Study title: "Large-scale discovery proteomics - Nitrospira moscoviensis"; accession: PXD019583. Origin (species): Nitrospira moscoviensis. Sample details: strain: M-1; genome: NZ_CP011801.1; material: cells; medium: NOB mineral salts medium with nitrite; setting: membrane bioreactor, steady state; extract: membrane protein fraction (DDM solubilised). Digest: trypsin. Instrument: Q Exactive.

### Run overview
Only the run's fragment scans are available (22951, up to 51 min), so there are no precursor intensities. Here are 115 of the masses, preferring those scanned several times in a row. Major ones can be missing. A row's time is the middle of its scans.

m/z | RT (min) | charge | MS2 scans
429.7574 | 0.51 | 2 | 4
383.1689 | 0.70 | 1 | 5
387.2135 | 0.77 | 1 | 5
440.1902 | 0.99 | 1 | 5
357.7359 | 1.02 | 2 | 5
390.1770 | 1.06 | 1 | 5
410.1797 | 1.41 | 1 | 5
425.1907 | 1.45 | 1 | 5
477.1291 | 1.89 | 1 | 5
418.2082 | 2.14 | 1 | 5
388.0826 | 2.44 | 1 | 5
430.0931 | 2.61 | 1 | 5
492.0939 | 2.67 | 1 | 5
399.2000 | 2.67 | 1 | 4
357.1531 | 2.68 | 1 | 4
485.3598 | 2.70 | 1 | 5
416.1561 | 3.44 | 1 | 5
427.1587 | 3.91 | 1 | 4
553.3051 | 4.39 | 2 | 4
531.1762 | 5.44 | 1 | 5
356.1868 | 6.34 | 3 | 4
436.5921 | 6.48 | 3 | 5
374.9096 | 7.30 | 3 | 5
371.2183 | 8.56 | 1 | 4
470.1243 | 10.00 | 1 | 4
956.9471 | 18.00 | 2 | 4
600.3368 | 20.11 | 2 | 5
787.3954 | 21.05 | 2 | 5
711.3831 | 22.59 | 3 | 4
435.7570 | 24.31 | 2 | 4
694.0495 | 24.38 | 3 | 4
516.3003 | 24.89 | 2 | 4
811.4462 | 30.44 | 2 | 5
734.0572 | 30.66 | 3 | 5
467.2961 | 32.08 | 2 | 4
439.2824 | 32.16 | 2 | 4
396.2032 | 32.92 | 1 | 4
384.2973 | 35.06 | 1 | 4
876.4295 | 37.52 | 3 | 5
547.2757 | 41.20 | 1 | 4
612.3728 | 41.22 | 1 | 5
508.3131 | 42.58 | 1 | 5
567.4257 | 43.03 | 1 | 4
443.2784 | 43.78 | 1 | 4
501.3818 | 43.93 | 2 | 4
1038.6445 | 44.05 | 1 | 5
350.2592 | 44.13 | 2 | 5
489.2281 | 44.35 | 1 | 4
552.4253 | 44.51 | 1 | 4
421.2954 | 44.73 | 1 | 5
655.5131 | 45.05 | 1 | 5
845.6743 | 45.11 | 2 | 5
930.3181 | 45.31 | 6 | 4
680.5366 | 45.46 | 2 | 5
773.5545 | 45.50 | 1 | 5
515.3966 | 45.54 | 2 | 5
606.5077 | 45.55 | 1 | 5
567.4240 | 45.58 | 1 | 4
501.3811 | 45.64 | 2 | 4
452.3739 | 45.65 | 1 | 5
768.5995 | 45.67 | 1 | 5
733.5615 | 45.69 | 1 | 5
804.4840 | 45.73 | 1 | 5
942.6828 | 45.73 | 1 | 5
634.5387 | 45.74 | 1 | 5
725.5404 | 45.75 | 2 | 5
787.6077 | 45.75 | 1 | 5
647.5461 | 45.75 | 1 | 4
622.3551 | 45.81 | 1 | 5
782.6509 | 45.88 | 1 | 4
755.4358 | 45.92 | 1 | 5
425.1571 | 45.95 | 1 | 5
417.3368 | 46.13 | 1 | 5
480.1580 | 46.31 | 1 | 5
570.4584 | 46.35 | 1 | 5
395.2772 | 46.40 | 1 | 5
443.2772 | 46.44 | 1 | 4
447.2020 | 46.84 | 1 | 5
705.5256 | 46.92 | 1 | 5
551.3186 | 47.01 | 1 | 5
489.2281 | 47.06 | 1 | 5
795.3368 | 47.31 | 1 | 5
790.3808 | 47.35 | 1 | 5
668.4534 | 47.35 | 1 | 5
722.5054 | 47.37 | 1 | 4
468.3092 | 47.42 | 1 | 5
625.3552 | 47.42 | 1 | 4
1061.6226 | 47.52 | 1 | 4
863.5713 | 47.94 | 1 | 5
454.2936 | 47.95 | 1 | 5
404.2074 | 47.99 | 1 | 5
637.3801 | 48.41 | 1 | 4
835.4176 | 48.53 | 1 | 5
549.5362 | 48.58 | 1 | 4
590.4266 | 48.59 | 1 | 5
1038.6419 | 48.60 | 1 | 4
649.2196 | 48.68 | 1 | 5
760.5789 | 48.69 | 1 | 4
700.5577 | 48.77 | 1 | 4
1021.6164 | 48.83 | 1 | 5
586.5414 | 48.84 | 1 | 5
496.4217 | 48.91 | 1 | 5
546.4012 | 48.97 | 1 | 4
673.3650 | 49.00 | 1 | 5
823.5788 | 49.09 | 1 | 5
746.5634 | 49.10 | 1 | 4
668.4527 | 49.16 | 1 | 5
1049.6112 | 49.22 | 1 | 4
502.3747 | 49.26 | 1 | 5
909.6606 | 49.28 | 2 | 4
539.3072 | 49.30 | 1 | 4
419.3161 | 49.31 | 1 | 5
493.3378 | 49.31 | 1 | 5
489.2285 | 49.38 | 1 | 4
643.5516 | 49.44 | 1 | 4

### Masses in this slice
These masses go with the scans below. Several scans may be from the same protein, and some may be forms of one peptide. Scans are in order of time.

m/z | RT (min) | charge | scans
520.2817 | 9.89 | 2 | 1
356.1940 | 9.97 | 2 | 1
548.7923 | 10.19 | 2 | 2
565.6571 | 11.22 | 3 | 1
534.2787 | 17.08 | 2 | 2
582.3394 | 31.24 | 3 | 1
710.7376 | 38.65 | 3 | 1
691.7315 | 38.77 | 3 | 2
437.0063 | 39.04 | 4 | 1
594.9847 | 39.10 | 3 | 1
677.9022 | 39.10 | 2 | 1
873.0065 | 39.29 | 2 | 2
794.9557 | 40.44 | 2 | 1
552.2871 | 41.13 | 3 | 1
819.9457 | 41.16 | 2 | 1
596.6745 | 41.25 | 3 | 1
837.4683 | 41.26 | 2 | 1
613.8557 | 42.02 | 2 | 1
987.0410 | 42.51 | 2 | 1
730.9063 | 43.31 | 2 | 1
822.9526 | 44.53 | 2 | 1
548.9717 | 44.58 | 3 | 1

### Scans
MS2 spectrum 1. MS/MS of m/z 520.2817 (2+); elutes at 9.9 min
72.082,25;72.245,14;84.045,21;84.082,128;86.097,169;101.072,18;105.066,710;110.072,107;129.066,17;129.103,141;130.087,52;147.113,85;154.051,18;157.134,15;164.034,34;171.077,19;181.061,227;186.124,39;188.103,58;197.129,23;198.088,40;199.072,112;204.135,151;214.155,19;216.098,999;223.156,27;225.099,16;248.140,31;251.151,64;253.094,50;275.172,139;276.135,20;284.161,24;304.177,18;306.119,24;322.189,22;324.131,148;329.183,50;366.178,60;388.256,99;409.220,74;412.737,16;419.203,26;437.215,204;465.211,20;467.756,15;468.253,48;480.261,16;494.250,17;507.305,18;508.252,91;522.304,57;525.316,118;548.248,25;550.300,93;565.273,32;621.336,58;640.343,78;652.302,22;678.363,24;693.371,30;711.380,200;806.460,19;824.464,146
Marked peaks: 216.098 b2; 437.215 internal-IADH; 711.380 y7; 86.097 Imm-L/I; 204.135 y2; 324.131 internal-ADH; 824.464 y8; 129.103 y1-H2O; 275.172 y3; 84.082 Imm-K-NH3; 525.316 y5; 199.072 b2-NH3; 110.072 Imm-H; 388.256 y4; 147.113 y1; 640.343 y6; 251.151 internal-HL; 366.178 internal-DHL; 188.103 a2; 130.087 y1-NH3; 329.183 b3; 253.094 internal-DH; 468.253 y9-NH3++; 198.088 b2-H2O; 186.124 y2-H2O; 693.371 y7-H2O; 223.156 internal-HL-CO; 322.189 internal-HLA; 652.302 b6; 84.045 Imm-Q-NH3; 806.460 y8-H2O; 101.072 Imm-Q; 129.066 internal-AG; 225.099 internal-DH-CO; 412.737 y8++; 467.756 y9-H2O++
Possible peptides: {"SQIADHLAGK": "near certain, 99%"}

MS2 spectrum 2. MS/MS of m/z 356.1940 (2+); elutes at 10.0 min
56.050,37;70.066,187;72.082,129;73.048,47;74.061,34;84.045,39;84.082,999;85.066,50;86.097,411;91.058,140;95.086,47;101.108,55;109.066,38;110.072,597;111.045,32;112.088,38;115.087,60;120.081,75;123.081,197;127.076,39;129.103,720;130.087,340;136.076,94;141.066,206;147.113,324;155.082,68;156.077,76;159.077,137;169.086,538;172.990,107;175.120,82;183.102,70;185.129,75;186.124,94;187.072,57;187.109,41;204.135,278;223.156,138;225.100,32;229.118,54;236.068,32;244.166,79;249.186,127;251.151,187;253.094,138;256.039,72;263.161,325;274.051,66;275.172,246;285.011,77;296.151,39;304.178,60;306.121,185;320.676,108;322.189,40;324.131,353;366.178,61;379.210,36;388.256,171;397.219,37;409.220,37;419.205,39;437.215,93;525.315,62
Compared with scan 1, this peptide measures about 328.18 Da lighter. The peaks in common include that scan's y1, y2, y3, y4 and y5. Moved by the same mass: scan 1's b6 to 324.131 (b3 here).
Marked peaks: 84.082 Imm-K-NH3; 129.103 y1-H2O; 110.072 Imm-H; 86.097 Imm-L/I; 324.131 b3; 130.087 y1-NH3; 263.161 y5++; 147.113 y1; 204.135 y2; 275.172 y3; 306.121 b3-H2O; 388.256 y4; 159.077 a2; 320.676 y6++; 186.124 y2-H2O; 437.215 b4; 525.315 y5; 366.178 internal-DHL; 187.072 b2; 101.108 Imm-K; 187.109 y2-NH3; 322.189 internal-HLA; 419.205 b4-H2O; 409.220 a4; 379.210 internal-HLAG
Possible peptides: {"ADHLAGK": "near certain, 99%"}

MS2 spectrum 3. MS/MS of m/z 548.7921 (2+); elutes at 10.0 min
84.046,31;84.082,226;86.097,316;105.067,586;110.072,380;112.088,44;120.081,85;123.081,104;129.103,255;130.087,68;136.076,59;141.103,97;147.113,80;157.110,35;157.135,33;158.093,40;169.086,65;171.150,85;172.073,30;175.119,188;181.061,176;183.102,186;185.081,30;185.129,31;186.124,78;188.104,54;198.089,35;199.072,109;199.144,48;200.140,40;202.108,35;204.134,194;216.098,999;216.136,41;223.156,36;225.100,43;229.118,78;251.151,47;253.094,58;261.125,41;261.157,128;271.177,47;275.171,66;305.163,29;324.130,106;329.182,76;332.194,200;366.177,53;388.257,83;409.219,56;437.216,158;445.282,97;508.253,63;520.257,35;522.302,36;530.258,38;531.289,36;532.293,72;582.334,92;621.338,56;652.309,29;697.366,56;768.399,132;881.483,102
Compared with scan 1, the neutral mass is about 57.02 Da heavier. Recurring here: that scan's b2, b3, y1, y2, y3 and y4. Moved by the same mass: that scan's y5 to 582.334, y6 to 697.366, y7 to 768.399, y8 to 881.483.
Marked peaks: 216.098 b2; 110.072 Imm-H; 86.097 Imm-L/I; 129.103 y1-H2O; 84.082 Imm-K-NH3; 204.134 y2; 768.399 y7; 199.072 b2-NH3; 881.483 y8; 582.334 y5; 388.257 y4; 147.113 y1; 186.124 y2-H2O; 329.182 b3; 130.087 y1-NH3; 275.171 y3; 697.366 y6; 188.104 a2; 198.089 b2-H2O; 157.135 internal-IA-CO; 84.046 Imm-Q-NH3; 185.129 internal-IA
Possible peptides: {"SQIADH[Carbamidomethyl]LAGK": "likely, 65%"}

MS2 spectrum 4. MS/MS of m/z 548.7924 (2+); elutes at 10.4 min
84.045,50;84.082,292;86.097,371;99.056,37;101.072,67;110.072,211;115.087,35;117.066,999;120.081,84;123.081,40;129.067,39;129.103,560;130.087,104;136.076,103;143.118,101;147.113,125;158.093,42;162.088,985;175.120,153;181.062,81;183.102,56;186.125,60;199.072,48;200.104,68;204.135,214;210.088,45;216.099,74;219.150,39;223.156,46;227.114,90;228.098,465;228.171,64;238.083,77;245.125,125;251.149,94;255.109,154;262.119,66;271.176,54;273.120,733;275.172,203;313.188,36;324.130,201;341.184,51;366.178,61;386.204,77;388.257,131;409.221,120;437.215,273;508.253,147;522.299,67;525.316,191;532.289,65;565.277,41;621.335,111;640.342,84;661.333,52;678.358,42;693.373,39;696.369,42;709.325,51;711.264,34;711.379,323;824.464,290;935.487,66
Compared with scan 1, this peptide measures about 57.02 Da heavier. The peaks in common include scan 1's y1, y2, y3, y4, y5, y6, y7 and y8. Shifted by that mass: scan 1's b2 to 273.120, b3 to 386.204, b6 to 709.325.
Marked peaks: 117.066 a1; 273.120 b2; 129.103 y1-H2O; 86.097 Imm-L/I; 711.379 y7; 84.082 Imm-K-NH3; 824.464 y8; 437.215 internal-IADH; 204.135 y2; 110.072 Imm-H; 275.172 y3; 324.130 internal-ADH; 525.316 y5; 255.109 b2-H2O; 388.257 y4; 245.125 a2; 147.113 y1; 130.087 y1-NH3; 251.149 internal-HL; 640.342 y6; 386.204 b3; 101.072 Imm-Q; 366.178 internal-DHL; 186.125 y2-H2O; 709.325 b6; 84.045 Imm-Q-NH3; 223.156 internal-HL-CO; 129.067 internal-AG; 693.373 y7-H2O; 313.188 internal-QIA
Possible peptides: {"[Carbamidomethyl]-SQIADHLAGK": "likely, 75%"}

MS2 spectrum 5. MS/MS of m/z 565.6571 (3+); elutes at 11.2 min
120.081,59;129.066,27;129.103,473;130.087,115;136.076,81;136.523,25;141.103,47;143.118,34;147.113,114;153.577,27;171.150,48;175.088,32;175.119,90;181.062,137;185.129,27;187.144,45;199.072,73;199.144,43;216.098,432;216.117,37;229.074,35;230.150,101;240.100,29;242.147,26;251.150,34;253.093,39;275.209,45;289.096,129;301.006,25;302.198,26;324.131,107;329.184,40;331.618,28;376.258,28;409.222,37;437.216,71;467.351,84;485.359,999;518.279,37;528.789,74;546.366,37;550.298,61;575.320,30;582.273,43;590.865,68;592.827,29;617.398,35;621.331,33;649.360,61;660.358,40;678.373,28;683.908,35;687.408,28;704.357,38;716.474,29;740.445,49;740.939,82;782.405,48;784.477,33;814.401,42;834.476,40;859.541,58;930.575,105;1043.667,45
Compared with scan 1, this peptide measures about 655.40 Da heavier. The peaks in common include that scan's b2, b3 and y1. Moved by the same mass, divided by the ion's charge: scan 1's y2 to 859.541 (y8 here), y3 to 930.575 (y9 here), y4 to 1043.667 (y10 here), y8++ to 740.445 (y14++ here).
Marked peaks: 129.103 y1-H2O; 216.098 b2; 130.087 y1-NH3; 147.113 y1; 324.131 internal-ADH; 930.575 y9; 199.072 b2-NH3; 437.216 internal-IADH; 590.865 y11++; 859.541 y8; 740.445 y14++; 1043.667 y10; 275.209 y2; 329.184 b3; 660.358 b13++; 546.366 y5; 617.398 y6; 683.908 y13++; 376.258 y3
Possible peptides: {"SQIADHLAGK[Carbamidomethyl]AGITKK": "likely, 75%"}

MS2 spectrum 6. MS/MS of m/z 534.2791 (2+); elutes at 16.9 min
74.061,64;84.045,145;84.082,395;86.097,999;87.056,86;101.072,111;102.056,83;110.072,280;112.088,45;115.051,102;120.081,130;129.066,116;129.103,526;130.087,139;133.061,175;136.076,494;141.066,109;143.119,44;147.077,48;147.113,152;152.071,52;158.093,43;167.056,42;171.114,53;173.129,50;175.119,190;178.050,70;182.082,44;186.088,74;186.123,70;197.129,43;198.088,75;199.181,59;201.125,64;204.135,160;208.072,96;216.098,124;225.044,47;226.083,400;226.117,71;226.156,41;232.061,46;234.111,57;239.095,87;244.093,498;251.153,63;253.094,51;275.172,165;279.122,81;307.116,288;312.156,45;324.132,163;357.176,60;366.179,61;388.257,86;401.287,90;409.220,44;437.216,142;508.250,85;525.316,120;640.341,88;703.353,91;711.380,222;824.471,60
Against scan 1, this peptide measures about 27.99 Da heavier. Recurring here: scan 1's y1, y2, y3, y4, y5, y6, y7 and y8. Moved by the same mass: scan 1's b2 to 244.093, b3 to 357.176.
Marked peaks: 86.097 Imm-L/I; 129.103 y1-H2O; 244.093 b2; 226.083 b2-H2O; 84.082 Imm-K-NH3; 110.072 Imm-H; 711.380 y7; 275.172 y3; 324.132 internal-ADH; 204.135 y2; 147.113 y1; 84.045 Imm-Q-NH3; 437.216 internal-IADH; 130.087 y1-NH3; 216.098 a2; 525.316 y5; 129.066 internal-AG; 101.072 Imm-Q; 640.341 y6; 388.257 y4; 186.123 y2-H2O; 251.153 internal-HL; 366.179 internal-DHL; 357.176 b3; 824.471 y8; 253.094 internal-DH
Possible peptides: {"[Formyl]-SQIADHLAGK": "very likely, 90%"}

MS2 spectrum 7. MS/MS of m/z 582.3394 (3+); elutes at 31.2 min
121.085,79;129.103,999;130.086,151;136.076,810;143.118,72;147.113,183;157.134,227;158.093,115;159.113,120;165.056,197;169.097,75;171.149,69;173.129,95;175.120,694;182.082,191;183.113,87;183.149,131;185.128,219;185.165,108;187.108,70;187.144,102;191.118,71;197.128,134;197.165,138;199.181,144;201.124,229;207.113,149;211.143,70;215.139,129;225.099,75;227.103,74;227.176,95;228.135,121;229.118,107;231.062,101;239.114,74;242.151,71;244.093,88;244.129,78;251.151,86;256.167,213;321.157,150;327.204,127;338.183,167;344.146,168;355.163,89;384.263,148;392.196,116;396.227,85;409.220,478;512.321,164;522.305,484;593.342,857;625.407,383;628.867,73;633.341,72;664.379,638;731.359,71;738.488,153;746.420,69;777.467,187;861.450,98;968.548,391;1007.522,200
Marked peaks: 593.342 y5; 136.076 Imm-Y; 175.120 y1; 664.379 y6; 522.305 y4; 409.220 y3; 968.548 b9; 625.407 b6; 201.124 internal-LD-CO; 157.134 internal-LA-CO; 185.128 internal-LA; 256.167 internal-GVV; 1007.522 y9; 777.467 y7; 344.146 internal-LDD; 338.183 y2; 512.321 b5; 738.488 b7; 321.157 y2-NH3; 384.263 b4; 199.181 internal-IL-CO; 327.204 internal-VVQ; 228.135 internal-VQ; 392.196 y3-NH3; 158.093 y1-NH3; 229.118 internal-LD; 231.062 internal-DD; 227.176 internal-IL; 169.097 b2-NH3; 242.151 internal-QI
Possible peptides: {"KGVVQILDDLAALAYR": "near certain, 99%"}

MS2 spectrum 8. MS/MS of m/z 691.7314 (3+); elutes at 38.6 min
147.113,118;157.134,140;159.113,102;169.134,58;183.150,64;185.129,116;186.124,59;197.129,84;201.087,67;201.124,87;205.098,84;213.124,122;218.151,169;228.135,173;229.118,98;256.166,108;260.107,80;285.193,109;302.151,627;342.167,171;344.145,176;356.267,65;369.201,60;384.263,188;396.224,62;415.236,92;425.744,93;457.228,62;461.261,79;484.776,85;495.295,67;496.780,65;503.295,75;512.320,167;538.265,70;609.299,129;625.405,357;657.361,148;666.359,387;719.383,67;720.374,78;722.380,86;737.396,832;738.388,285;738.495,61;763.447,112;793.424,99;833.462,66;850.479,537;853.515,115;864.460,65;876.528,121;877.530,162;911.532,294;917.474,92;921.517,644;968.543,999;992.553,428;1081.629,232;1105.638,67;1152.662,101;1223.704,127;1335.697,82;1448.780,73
Relative to scan 7, this peptide measures about 328.18 Da heavier. Recurring here: that scan's b4, b5, b6, b7 and b9. Moved by the same mass: that scan's y1 to 503.295 (y4 here), y2 to 666.359 (y5 here), y3 to 737.396 (y6 here), y4 to 850.479 (y7 here), y5 to 921.517 (y8 here).
Marked peaks: 968.543 b9; 737.396 y6; 921.517 y8; 850.479 y7; 992.553 y9; 666.359 y5; 625.405 b6; 1081.629 b10; 384.263 b4; 344.145 internal-LDD; 228.135 internal-VQ; 218.151 y2; 512.320 b5; 157.134 internal-LA-CO; 1223.704 b12; 147.113 y1; 185.129 internal-LA; 853.515 b8; 285.193 b3; 256.166 internal-GVV; 1152.662 b11; 229.118 internal-LD; 425.744 y7++; 201.124 y2-NH3; 484.776 b9++; 1335.697 y12; 461.261 y8++; 720.374 y6-NH3; 503.295 y4; 1448.780 y13; 201.087 internal-EA; 495.295 b5-NH3; 1105.638 y10; 719.383 y6-H2O; 356.267 a4; 496.780 y9++; 457.228 internal-ILDD; 738.495 b7; 369.201 y6++; 186.124 b2
Possible peptides: {"KGVVQILDDLAALAYREAK": "near certain, 99%"}

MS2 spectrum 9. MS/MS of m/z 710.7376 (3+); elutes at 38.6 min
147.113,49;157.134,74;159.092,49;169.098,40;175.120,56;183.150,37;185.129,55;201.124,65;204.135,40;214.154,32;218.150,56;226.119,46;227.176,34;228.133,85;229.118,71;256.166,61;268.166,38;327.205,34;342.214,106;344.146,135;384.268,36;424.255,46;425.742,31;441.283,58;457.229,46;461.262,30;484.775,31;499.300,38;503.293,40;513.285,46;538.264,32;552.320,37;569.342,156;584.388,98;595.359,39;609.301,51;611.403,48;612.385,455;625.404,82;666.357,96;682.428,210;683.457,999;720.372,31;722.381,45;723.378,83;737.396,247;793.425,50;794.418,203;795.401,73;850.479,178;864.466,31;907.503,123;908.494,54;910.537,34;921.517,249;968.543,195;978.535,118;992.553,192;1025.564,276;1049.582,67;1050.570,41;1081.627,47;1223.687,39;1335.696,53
Compared with scan 8, the neutral mass is about 57.02 Da heavier. Recurring here: scan 8's y5, y6, y7, y7++, y8, y8++, y9 and y12. Moved by the same mass: scan 8's b3 to 342.214, b4 to 441.283, b5 to 569.342, b6 to 682.428, b8 to 910.537.
Marked peaks: 1025.564 b9; 921.517 y8; 737.396 y6; 682.428 b6; 992.553 y9; 850.479 y7; 569.342 b5; 344.146 internal-LDD; 342.214 b3; 666.357 y5; 201.124 y2-NH3; 256.166 internal-GVV; 441.283 b4; 218.150 y2; 1335.696 y12; 147.113 y1; 424.255 b4-NH3; 513.285 b9++; 226.119 b2-NH3; 457.229 internal-ILDD; 503.293 y4; 552.320 b5-NH3; 910.537 b8; 327.205 internal-VVQ; 425.742 y7++; 720.372 y6-NH3; 461.262 y8++
Possible peptides: {"[Carbamidomethyl]-KGVVQILDDLAALAYREAK": "likely, 70%"}

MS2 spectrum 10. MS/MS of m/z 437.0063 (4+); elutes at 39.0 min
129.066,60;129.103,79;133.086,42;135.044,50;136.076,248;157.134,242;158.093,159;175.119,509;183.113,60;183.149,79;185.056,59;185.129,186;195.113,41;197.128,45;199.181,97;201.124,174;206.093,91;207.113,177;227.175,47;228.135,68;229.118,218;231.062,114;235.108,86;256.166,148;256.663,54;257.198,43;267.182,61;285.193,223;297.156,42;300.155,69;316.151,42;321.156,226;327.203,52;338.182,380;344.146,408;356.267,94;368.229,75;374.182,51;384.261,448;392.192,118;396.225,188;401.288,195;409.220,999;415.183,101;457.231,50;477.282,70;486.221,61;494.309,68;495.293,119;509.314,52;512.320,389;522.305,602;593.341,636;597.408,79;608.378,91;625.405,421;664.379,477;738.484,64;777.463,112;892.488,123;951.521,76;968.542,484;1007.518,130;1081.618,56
The same neutral mass as scan 7, in a different charge state, but 8 min later. Recurring here: scan 7's y1, y2, y3, y4, y5, y6, y7 and y9.
Marked peaks: 409.220 y3; 593.341 y5; 522.305 y4; 175.119 y1; 968.542 b9; 664.379 y6; 384.261 b4; 625.405 b6; 344.146 internal-LDD; 512.320 b5; 338.182 y2; 136.076 Imm-Y; 157.134 internal-LA-CO; 321.156 y2-NH3; 285.193 b3; 229.118 internal-LD; 185.129 internal-LA; 207.113 internal-AY-CO; 201.124 internal-LD-CO; 158.093 y1-NH3; 256.166 internal-GVV; 1007.518 y9; 892.488 y8; 495.293 b5-NH3; 392.192 y3-NH3; 231.062 internal-DD; 777.463 y7; 415.183 internal-DDLA; 199.181 internal-IL-CO; 356.267 a4; 608.378 b6-NH3; 235.108 internal-AY; 597.408 a6; 951.521 b9-NH3; 300.155 internal-DLA; 228.135 internal-VQ; 494.309 b5-H2O; 738.484 b7; 267.182 b3-H2O; 1081.618 b10; 256.663 b5++; 327.203 internal-VVQ; 457.231 internal-ILDD; 227.175 internal-IL; 257.198 a3
Possible peptides: {"KGVVQILDDLAALAYR": "near certain, 99%"}

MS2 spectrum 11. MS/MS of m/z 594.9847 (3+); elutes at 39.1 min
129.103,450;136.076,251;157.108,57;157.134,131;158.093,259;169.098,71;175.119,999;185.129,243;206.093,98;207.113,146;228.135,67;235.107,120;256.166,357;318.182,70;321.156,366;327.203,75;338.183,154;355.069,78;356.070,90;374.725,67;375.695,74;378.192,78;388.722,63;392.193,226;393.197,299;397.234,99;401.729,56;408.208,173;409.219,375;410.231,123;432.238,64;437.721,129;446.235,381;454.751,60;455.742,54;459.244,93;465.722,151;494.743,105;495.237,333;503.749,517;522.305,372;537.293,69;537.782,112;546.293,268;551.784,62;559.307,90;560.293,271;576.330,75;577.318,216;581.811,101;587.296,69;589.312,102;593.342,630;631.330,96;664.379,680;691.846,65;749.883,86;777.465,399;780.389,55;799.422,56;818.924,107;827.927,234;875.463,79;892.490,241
Compared with scan 7, the neutral mass is about 37.94 Da heavier. Shared peaks include that scan's y1, y2, y3, y4, y5, y6 and y7.
Marked peaks: 175.119 y1; 664.379 y6; 593.342 y5; 503.749 b9++; 777.465 y7; 446.235 b8++; 409.219 y3; 522.305 y4; 321.156 y2-NH3; 256.166 internal-GVV; 495.237 b9-NH3++; 560.293 b10++; 158.093 y1-NH3; 136.076 Imm-Y; 185.129 internal-LA; 892.490 y8; 827.927 y15++; 392.193 y3-NH3; 338.183 y2; 207.113 internal-AY-CO; 157.134 internal-LA-CO; 437.721 b8-NH3++; 235.107 internal-AY; 818.924 y15-H2O++; 494.743 b9-H2O++; 589.312 precursor-NH3+++; 631.330 b12++; 749.883 y13++; 875.463 y8-NH3; 327.203 internal-VVQ; 169.098 b2-NH3; 587.296 b11-NH3++; 228.135 internal-VQ; 157.108 y1-H2O; 799.422 y14++
Possible peptides: {"KGVVQILDDLAALAYR plus a calcium ion in place of two protons (+37.947 Da), site not determined": "very likely, 90%"}

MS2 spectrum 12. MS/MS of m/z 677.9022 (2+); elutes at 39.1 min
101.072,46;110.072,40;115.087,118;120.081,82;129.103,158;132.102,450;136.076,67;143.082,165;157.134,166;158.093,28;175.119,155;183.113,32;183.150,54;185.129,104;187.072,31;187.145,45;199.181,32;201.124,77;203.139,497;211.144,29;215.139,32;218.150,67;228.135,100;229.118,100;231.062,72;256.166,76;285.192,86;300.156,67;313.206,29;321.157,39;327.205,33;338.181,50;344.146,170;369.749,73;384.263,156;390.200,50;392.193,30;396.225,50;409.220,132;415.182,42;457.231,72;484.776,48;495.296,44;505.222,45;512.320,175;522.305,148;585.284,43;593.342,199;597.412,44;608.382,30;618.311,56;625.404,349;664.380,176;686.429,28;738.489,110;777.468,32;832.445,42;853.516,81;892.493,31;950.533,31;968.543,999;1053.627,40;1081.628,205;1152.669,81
Relative to scan 10, the neutral mass is about 390.21 Da lighter. Shared peaks include scan 10's b3, b4, b5, b6, b7, b9 and b10. Moved by the same mass: that scan's y4 to 132.102 (y1 here), y5 to 203.139 (y2 here).
Marked peaks: 968.543 b9; 203.139 y2; 132.102 y1; 625.404 b6; 1081.628 b10; 512.320 b5; 344.146 internal-LDD; 143.082 internal-AA; 384.263 b4; 115.087 internal-AA-CO; 738.489 b7; 185.129 y2-H2O; 229.118 internal-LD; 228.135 internal-VQ; 285.192 b3; 853.516 b8; 1152.669 b11; 201.124 internal-LD-CO; 256.166 y3-H2O; 369.749 b7++; 231.062 internal-DD; 457.231 internal-ILDD; 300.156 internal-DLA; 484.776 b9++; 101.072 Imm-Q; 495.296 b5-NH3; 597.412 a6; 415.182 internal-DDLA; 1053.627 a10; 327.205 internal-VVQ; 950.533 b9-H2O; 608.382 b6-NH3; 313.206 b6++
Possible peptides: {"KGVVQILDDLAAL": "near certain, 99%"}

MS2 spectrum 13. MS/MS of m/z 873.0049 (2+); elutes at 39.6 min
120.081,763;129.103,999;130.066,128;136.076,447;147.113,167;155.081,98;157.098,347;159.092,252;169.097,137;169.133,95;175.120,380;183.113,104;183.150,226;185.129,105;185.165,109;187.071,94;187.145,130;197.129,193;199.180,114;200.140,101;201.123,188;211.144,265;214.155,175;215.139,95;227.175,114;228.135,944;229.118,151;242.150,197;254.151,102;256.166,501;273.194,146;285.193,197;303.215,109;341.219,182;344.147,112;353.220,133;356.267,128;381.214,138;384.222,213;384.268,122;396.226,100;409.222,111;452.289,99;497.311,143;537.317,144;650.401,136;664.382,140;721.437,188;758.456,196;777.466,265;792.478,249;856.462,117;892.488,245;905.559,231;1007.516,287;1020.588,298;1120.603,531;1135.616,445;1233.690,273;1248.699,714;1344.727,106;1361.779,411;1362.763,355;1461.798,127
The same neutral mass and time as scan 10, whose b3, b4, y3, y6, y7, y8 and y9 are here too. So it is probably the same peptide, though this scan can't settle it alone.
Marked peaks: no ion series assigned
Possible peptides: no peptide assigned

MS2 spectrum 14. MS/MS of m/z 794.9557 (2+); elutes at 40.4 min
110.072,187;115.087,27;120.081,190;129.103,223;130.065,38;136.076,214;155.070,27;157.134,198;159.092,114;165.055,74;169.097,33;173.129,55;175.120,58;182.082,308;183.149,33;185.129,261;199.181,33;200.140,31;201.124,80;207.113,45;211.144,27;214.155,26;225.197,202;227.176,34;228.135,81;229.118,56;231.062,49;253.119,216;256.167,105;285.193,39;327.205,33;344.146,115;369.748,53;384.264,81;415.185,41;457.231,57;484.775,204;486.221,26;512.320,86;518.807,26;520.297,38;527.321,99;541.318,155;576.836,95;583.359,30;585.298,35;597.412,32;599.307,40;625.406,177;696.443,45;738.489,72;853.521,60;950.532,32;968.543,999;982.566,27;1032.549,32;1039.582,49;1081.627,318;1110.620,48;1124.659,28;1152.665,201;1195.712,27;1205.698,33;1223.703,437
Relative to scan 10, this peptide measures about 156.10 Da lighter. Recurring here: scan 10's b3, b4, b5, b6, b7, b9 and b10. Shifted by that mass: scan 10's y2 to 182.082 (y1 here), y3 to 253.119 (y2 here).
Marked peaks: 968.543 b9; 1223.703 b12; 1081.627 b10; 182.082 y1; 185.129 internal-LA; 253.119 y2; 136.076 Imm-Y; 484.775 b9++; 1152.665 b11; 157.134 internal-LA-CO; 625.406 b6; 541.318 b10++; 344.146 internal-LDD; 256.167 internal-GVV; 576.836 b11++; 512.320 b5; 228.135 internal-VQ; 384.264 b4; 201.124 internal-LD-CO; 738.489 b7; 853.521 b8; 457.231 internal-ILDD; 229.118 internal-LD; 369.748 b7++; 231.062 internal-DD; 415.185 internal-DDLA; 285.193 b3; 227.176 internal-IL; 327.205 internal-VVQ; 199.181 internal-IL-CO; 1205.698 b12-H2O; 169.097 b2-NH3; 950.532 b9-H2O; 597.412 a6; 200.140 internal-VQ-CO; 1195.712 a12
Possible peptides: {"KGVVQILDDLAALAY": "near certain, 99%"}

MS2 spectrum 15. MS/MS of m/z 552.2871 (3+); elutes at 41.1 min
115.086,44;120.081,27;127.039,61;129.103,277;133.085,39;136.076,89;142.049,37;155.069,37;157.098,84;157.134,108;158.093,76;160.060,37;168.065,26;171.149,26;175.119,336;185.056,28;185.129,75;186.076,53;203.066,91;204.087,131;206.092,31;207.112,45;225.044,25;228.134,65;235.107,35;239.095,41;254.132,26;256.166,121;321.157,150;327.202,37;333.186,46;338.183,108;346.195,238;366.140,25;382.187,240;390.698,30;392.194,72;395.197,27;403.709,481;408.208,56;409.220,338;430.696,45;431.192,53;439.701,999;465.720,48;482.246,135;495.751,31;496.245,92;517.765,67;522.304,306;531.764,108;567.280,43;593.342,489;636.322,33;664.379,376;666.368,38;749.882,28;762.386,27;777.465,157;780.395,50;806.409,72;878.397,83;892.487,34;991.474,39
Relative to scan 11, this peptide measures about 128.09 Da lighter. Recurring here: that scan's y2, y3, y4, y5, y6, y7, y8 and y13++.
Marked peaks: 593.342 y5; 664.379 y6; 409.220 y3; 175.119 y1; 522.304 y4; 129.103 a2; 777.465 y7; 321.157 y2-NH3; 256.166 b3; 338.183 y2; 157.134 internal-LA-CO; 136.076 Imm-Y; 157.098 b2; 878.397 b8; 158.093 y1-NH3; 185.129 internal-LA; 392.194 y3-NH3; 228.134 internal-VQ; 207.112 internal-AY-CO; 991.474 b9; 327.202 internal-VVQ; 235.107 internal-AY; 892.487 y8; 636.322 y11++; 749.882 y13++
Possible peptides: {"GVVQILDDLAALAYR, carrying a calcium ion in place of two protons (+37.947 Da) at an undetermined site": "very likely, 90%"}

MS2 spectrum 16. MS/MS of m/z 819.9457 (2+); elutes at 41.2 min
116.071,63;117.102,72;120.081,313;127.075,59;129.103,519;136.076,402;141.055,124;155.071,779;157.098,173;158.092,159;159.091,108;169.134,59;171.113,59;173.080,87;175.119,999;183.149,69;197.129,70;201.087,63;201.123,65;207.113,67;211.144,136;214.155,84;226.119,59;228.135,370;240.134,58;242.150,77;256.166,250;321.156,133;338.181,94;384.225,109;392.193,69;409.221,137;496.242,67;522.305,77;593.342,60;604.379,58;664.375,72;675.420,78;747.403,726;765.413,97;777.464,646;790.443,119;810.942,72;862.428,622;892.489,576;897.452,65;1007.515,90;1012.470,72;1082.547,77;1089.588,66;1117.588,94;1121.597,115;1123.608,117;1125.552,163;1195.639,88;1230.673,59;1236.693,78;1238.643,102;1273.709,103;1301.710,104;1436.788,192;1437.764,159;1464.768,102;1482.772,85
Relative to scan 15, this peptide measures about 15.96 Da lighter. Recurring here: that scan's y1, y2, y3, y4, y5, y6, y7 and y8. Shifted by that mass: that scan's b8 to 862.428.
Marked peaks: 175.119 y1; 747.403 b7; 777.464 y7; 862.428 b8; 892.489 y8; 129.103 a2; 136.076 Imm-Y; 228.135 internal-VQ; 256.166 b3; 1436.788 a14; 157.098 b2; 1125.552 y10-NH3; 158.092 y1-NH3; 409.221 y3; 321.156 y2-NH3; 384.225 b4; 1301.710 b13; 1273.709 a13; 1238.643 y11-NH3; 1464.768 b14; 1117.588 b11; 338.181 y2; 214.155 internal-QI-CO; 522.305 y4; 242.150 internal-QI; 664.375 y6; 810.942 precursor-H2O++; 1012.470 y9-NH3; 392.193 y3-NH3; 1089.588 a11; 593.342 y5; 1230.673 b12
Possible peptides: {"GVVQILDDLAALAYR and a sodium ion in place of a proton (+21.982 Da), position not fixed by the fragments": "very likely, 90%"}

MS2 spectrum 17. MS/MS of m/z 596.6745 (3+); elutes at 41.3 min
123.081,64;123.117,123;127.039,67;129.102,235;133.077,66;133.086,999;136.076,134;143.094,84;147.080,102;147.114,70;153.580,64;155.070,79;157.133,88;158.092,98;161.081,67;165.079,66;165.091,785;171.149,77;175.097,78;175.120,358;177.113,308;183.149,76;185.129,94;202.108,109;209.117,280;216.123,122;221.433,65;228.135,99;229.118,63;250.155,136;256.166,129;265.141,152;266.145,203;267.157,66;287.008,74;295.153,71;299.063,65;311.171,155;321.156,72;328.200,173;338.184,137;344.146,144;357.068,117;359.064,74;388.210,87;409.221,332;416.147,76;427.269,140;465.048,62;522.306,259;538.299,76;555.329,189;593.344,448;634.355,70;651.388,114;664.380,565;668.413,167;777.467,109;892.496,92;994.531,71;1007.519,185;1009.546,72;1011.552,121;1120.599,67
Compared with scan 7, the neutral mass is about 43.01 Da heavier. The peaks in common include that scan's y1, y2, y3, y4, y5, y6, y7 and y9. Shifted by that mass: scan 7's b4 to 427.269, b5 to 555.329, b6 to 668.413, b9 to 1011.552.
Marked peaks: 664.380 y6; 593.344 y5; 175.120 y1; 409.221 y3; 522.306 y4; 555.329 b5; 1007.519 y9; 328.200 b3; 668.413 b6; 311.171 b3-NH3; 344.146 internal-LDD; 427.269 b4; 338.184 y2; 136.076 Imm-Y; 256.166 internal-GVV; 1011.552 b9; 651.388 b6-NH3; 777.467 y7; 228.135 internal-VQ; 158.092 y1-NH3; 185.129 internal-LA; 892.496 y8; 157.133 internal-LA-CO; 538.299 b5-NH3; 321.156 y2-NH3; 994.531 b9-NH3; 161.081 y2-NH3++; 1120.599 y10; 229.118 internal-LD
Possible peptides: {"[Carbamyl]-KGVVQILDDLAALAYR": "very likely, 85%"}

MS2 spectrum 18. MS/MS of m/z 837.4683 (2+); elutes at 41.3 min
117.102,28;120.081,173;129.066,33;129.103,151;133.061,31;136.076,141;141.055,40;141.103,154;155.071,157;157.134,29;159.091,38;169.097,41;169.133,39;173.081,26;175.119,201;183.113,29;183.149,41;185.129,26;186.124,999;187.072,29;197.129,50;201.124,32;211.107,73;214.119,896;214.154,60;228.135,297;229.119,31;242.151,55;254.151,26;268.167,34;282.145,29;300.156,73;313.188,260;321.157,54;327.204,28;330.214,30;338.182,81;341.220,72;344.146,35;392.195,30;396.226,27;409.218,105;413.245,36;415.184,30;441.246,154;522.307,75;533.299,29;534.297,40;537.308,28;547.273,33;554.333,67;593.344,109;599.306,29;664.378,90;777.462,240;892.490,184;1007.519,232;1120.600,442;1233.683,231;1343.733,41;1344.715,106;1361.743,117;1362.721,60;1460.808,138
Compared with scan 15, this peptide measures about 19.08 Da heavier. The peaks in common include that scan's y1, y2, y3, y4, y5, y6, y7 and y8.
Marked peaks: 186.124 a2; 214.119 b2; 1120.600 y10; 228.135 internal-VQ; 313.188 b3; 777.462 y7; 1007.519 y9; 1233.683 y11; 175.119 y1; 892.490 y8; 441.246 b4; 136.076 Imm-Y; 1460.808 y13; 1361.743 y12; 593.344 y5; 1344.715 y12-NH3; 409.218 y3; 664.378 y6; 338.182 y2; 522.307 y4; 300.156 internal-DLA; 341.220 internal-VQI; 554.333 b5; 214.154 internal-QI-CO; 242.151 internal-QI; 321.157 y2-NH3; 1343.733 y12-H2O; 344.146 internal-LDD; 201.124 internal-LD-CO; 229.119 internal-LD; 392.195 y3-NH3; 415.184 internal-DDLA; 157.134 internal-LA-CO; 327.204 internal-VVQ; 537.308 b5-NH3; 185.129 internal-LA
Possible peptides: {"[Carbamidomethyl]-GVVQILDDLAALAYR": "likely, 70%"}

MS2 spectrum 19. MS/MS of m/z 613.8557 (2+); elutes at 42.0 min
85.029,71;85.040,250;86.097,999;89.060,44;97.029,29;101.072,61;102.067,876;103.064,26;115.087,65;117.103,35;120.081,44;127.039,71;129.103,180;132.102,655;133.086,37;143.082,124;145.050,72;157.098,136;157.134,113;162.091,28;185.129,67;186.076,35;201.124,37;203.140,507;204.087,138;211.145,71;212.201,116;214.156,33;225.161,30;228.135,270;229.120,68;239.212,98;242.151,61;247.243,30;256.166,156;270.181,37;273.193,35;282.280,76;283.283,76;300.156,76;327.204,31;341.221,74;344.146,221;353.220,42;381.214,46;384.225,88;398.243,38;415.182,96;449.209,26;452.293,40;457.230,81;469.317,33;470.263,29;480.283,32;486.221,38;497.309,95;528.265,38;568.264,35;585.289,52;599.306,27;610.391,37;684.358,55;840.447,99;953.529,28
Relative to scan 12, the neutral mass is about 128.09 Da lighter. The peaks in common include scan 12's y1 and y2. Moved by the same mass: that scan's b3 to 157.098 (b2 here), b4 to 256.166 (b3 here), b5 to 384.225 (b4 here), b6 to 497.309 (b5 here), b7 to 610.391 (b6 here).
Marked peaks: 86.097 Imm-L/I; 132.102 y1; 203.140 y2; 228.135 internal-VQ; 344.146 internal-LDD; 129.103 a2; 256.166 b3; 157.098 b2; 143.082 internal-AA; 840.447 b8; 415.182 internal-DDLA; 497.309 b5; 384.225 b4; 457.230 internal-ILDD; 300.156 internal-DLA; 341.221 internal-VQI; 229.120 internal-LD; 185.129 y2-H2O; 115.087 internal-AA-CO; 242.151 internal-QI; 101.072 Imm-Q; 610.391 b6; 201.124 internal-LD-CO; 214.156 internal-QI-CO; 469.317 a5; 480.283 b5-NH3; 327.204 internal-VVQ; 470.263 internal-QILD; 953.529 b9; 599.306 y6-H2O
Possible peptides: {"GVVQILDDLAAL": "near certain, 99%"}

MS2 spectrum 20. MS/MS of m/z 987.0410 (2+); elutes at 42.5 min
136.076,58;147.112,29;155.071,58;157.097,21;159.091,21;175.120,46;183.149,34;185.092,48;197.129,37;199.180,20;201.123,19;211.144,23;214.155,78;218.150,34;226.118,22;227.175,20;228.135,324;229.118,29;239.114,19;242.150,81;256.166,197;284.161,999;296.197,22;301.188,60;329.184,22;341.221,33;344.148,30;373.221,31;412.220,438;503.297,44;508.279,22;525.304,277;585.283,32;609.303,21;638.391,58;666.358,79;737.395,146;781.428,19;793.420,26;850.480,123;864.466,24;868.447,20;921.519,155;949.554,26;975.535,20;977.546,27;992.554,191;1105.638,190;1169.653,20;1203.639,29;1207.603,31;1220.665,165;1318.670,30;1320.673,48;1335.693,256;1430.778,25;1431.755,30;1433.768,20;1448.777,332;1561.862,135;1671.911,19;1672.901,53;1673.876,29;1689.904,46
Against scan 8, this peptide measures about 100.10 Da lighter. Recurring here: that scan's y5, y6, y7, y8, y9, y10, y12 and y13. Shifted by that mass: that scan's b3 to 185.092 (b2 here), b4 to 284.161 (b3 here), b5 to 412.220 (b4 here), b6 to 525.304 (b5 here), b7 to 638.391 (b6 here).
Marked peaks: 284.161 b3; 412.220 b4; 1448.777 y13; 228.135 internal-VQ; 525.304 b5; 1335.693 y12; 256.166 a3; 992.554 y9; 1105.638 y10; 1220.665 y11; 921.519 y8; 737.395 y6; 1561.862 y14; 850.480 y7; 242.150 internal-QI; 666.358 y5; 214.155 internal-QI-CO; 638.391 b6; 136.076 Imm-Y; 1672.901 y15-NH3; 185.092 b2; 503.297 y4; 218.150 y2; 341.221 internal-VQI; 344.148 internal-LDD; 1431.755 y13-NH3; 1318.670 y12-NH3; 229.118 internal-LD; 1203.639 y11-NH3; 147.112 y1; 1430.778 y13-H2O; 508.279 b5-NH3; 329.184 y3-H2O; 157.097 a2; 975.535 y9-NH3; 868.447 b8; 199.180 internal-IL-CO; 227.175 internal-IL; 201.123 y2-NH3; 1671.911 y15-H2O; 781.428 y14++
Possible peptides: {"[Formyl]-GVVQILDDLAALAYREAK": "very likely, 90%"}

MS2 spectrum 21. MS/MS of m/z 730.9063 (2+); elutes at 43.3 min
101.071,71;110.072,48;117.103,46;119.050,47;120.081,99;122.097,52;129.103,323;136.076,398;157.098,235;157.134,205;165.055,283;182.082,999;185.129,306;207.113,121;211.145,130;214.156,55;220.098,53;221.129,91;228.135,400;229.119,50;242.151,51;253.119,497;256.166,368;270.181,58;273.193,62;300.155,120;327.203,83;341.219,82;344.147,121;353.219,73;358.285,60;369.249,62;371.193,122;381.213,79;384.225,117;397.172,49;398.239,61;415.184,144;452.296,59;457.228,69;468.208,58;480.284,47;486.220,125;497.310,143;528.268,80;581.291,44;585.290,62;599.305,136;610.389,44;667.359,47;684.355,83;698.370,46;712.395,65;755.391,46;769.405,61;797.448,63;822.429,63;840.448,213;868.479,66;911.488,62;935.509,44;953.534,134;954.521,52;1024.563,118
Relative to scan 14, the neutral mass is about 128.10 Da lighter. Recurring here: that scan's y1 and y2. Moved by the same mass: scan 14's b3 to 157.098 (b2 here), b4 to 256.166 (b3 here), b5 to 384.225 (b4 here), b6 to 497.310 (b5 here), b7 to 610.389 (b6 here).
Marked peaks: 182.082 y1; 253.119 y2; 228.135 internal-VQ; 136.076 Imm-Y; 256.166 b3; 129.103 a2; 185.129 internal-LA; 157.098 b2; 840.448 b8; 157.134 internal-LA-CO; 415.184 internal-DDLA; 497.310 b5; 953.534 b9; 371.193 internal-DLAA; 344.147 internal-LDD; 300.155 internal-DLA; 1024.563 b10; 384.225 b4; 327.203 internal-VVQ; 341.219 internal-VQI; 101.071 Imm-Q; 457.228 internal-ILDD; 369.249 internal-LAAL; 214.156 internal-QI-CO; 242.151 internal-QI; 229.119 internal-LD; 480.284 b5-NH3; 610.389 b6
Possible peptides: {"GVVQILDDLAALAY": "near certain, 99%"}

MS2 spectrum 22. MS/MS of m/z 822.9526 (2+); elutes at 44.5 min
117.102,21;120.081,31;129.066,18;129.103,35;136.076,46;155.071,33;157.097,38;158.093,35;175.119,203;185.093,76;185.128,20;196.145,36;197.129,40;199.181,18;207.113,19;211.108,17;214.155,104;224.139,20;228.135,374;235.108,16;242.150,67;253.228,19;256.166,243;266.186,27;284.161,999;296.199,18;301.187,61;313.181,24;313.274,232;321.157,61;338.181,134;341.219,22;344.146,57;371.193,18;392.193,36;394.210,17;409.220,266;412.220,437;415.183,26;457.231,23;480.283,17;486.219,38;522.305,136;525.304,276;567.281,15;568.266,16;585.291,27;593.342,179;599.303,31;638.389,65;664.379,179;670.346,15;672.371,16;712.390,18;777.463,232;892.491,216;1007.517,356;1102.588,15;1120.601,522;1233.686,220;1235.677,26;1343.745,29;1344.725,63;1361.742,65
Against scan 20, the neutral mass is about 328.18 Da lighter. Shared peaks include scan 20's b2, b3, b4, b5 and b6. Moved by the same mass: scan 20's y4 to 175.119 (y1 here), y5 to 338.181 (y2 here), y6 to 409.220 (y3 here), y7 to 522.305 (y4 here), y8 to 593.342 (y5 here).
Marked peaks: 284.161 b3; 1120.601 y10; 412.220 b4; 228.135 internal-VQ; 1007.517 y9; 525.304 b5; 409.220 y3; 256.166 a3; 777.463 y7; 1233.686 y11; 892.491 y8; 175.119 y1; 593.342 y5; 664.379 y6; 522.305 y4; 338.181 y2; 214.155 internal-QI-CO; 185.093 b2; 242.150 internal-QI; 1361.742 y12; 638.389 b6; 1344.725 y12-NH3; 321.157 y2-NH3; 344.146 internal-LDD; 136.076 Imm-Y; 157.097 a2; 392.193 y3-NH3; 158.093 y1-NH3; 1343.745 y12-H2O; 415.183 internal-DDLA; 457.231 internal-ILDD; 341.219 internal-VQI; 185.128 internal-LA; 207.113 internal-AY-CO; 371.193 internal-DLAA; 394.210 b4-H2O; 672.371 y12-H2O++; 235.108 internal-AY; 1102.588 y10-H2O
Possible peptides: {"[Formyl]-GVVQILDDLAALAYR": "very likely, 90%"}

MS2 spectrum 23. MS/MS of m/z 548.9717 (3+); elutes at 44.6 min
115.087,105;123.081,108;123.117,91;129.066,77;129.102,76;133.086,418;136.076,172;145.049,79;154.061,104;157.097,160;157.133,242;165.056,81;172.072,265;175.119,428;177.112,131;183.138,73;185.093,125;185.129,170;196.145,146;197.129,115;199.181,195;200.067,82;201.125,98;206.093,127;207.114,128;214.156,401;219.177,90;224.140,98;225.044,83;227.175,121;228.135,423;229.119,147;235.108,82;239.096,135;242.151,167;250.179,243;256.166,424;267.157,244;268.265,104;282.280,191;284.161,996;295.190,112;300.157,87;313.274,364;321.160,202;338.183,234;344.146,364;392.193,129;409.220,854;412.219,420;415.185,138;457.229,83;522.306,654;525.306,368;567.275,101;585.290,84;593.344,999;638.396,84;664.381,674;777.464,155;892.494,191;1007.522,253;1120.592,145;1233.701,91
Same neutral mass as scan 22, in a different charge state and at about the same time. Shared peaks include that scan's y4, y5, y6, y7, y8, y9, y10 and y11.
Marked peaks: 593.344 y5; 284.161 b3; 409.220 y3; 664.381 y6; 522.306 y4; 175.119 y1; 256.166 a3; 228.135 internal-VQ; 412.219 b4; 214.156 internal-QI-CO; 525.306 b5; 344.146 internal-LDD; 1007.522 y9; 157.133 internal-LA-CO; 338.183 y2; 321.160 y2-NH3; 199.181 internal-IL-CO; 892.494 y8; 136.076 Imm-Y; 185.129 internal-LA; 242.151 internal-QI; 157.097 a2; 777.464 y7; 229.119 internal-LD; 1120.592 y10; 415.185 internal-DDLA; 392.193 y3-NH3; 207.114 internal-AY-CO; 185.093 b2; 227.175 internal-IL; 201.125 internal-LD-CO; 1233.701 y11; 300.157 internal-DLA; 638.396 b6; 457.229 internal-ILDD; 235.108 internal-AY
Possible peptides: {"[Formyl]-GVVQILDDLAALAYR": "very likely, 85%"}

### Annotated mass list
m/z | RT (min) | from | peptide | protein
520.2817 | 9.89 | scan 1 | SQIADHLAGK | hupB
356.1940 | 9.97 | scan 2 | ADHLAGK | hupB
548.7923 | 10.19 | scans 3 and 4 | [Carbamidomethyl]-SQIADHLAGK (uncertain) | hupB, if the peptide is right
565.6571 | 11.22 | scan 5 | SQIADHLAGK[Carbamidomethyl]AGITKK (uncertain) | hupB, if the peptide is right
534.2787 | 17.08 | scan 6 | [Formyl]-SQIADHLAGK | hupB
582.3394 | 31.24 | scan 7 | KGVVQILDDLAALAYR | hupB
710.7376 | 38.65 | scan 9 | [Carbamidomethyl]-KGVVQILDDLAALAYREAK (uncertain) | hupB, if the peptide is right
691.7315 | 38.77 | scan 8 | KGVVQILDDLAALAYREAK | hupB
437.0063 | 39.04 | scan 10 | KGVVQILDDLAALAYR | hupB
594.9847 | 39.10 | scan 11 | KGVVQILDDLAALAYR with a calcium ion in place of two protons (+37.947 Da) (unlocalised) | hupB
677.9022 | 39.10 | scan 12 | KGVVQILDDLAAL | hupB
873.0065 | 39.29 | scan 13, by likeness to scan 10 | KGVVQILDDLAALAYR | hupB
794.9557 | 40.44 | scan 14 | KGVVQILDDLAALAY | hupB
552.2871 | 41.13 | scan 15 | GVVQILDDLAALAYR plus a calcium ion in place of two protons (+37.947 Da), site not determined | hupB
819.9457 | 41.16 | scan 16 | GVVQILDDLAALAYR with a sodium ion in place of a proton (+21.982 Da); the site is not settled | hupB
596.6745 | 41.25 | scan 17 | [Carbamyl]-KGVVQILDDLAALAYR | hupB
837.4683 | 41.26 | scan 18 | [Carbamidomethyl]-GVVQILDDLAALAYR (uncertain) | hupB, if the peptide is right
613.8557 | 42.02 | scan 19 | GVVQILDDLAAL | hupB
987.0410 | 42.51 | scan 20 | [Formyl]-GVVQILDDLAALAYREAK | hupB
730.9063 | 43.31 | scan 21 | GVVQILDDLAALAY | hupB
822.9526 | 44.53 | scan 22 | [Formyl]-GVVQILDDLAALAYR | hupB
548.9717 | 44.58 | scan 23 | [Formyl]-GVVQILDDLAALAYR | hupB

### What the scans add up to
- Scans 1, 2, 6, 7, 8, 10, 11, 12, 14, 15, 16, 17, 19, 20, 21, 22 and 23: 10 peptides of Viral histone-like protein (hupB, A0A0K2GIF8). These scans cover residues 8-17 and 23-41 of its 96 residues. Scans 3, 4, 5, 9 and 18 may belong here too.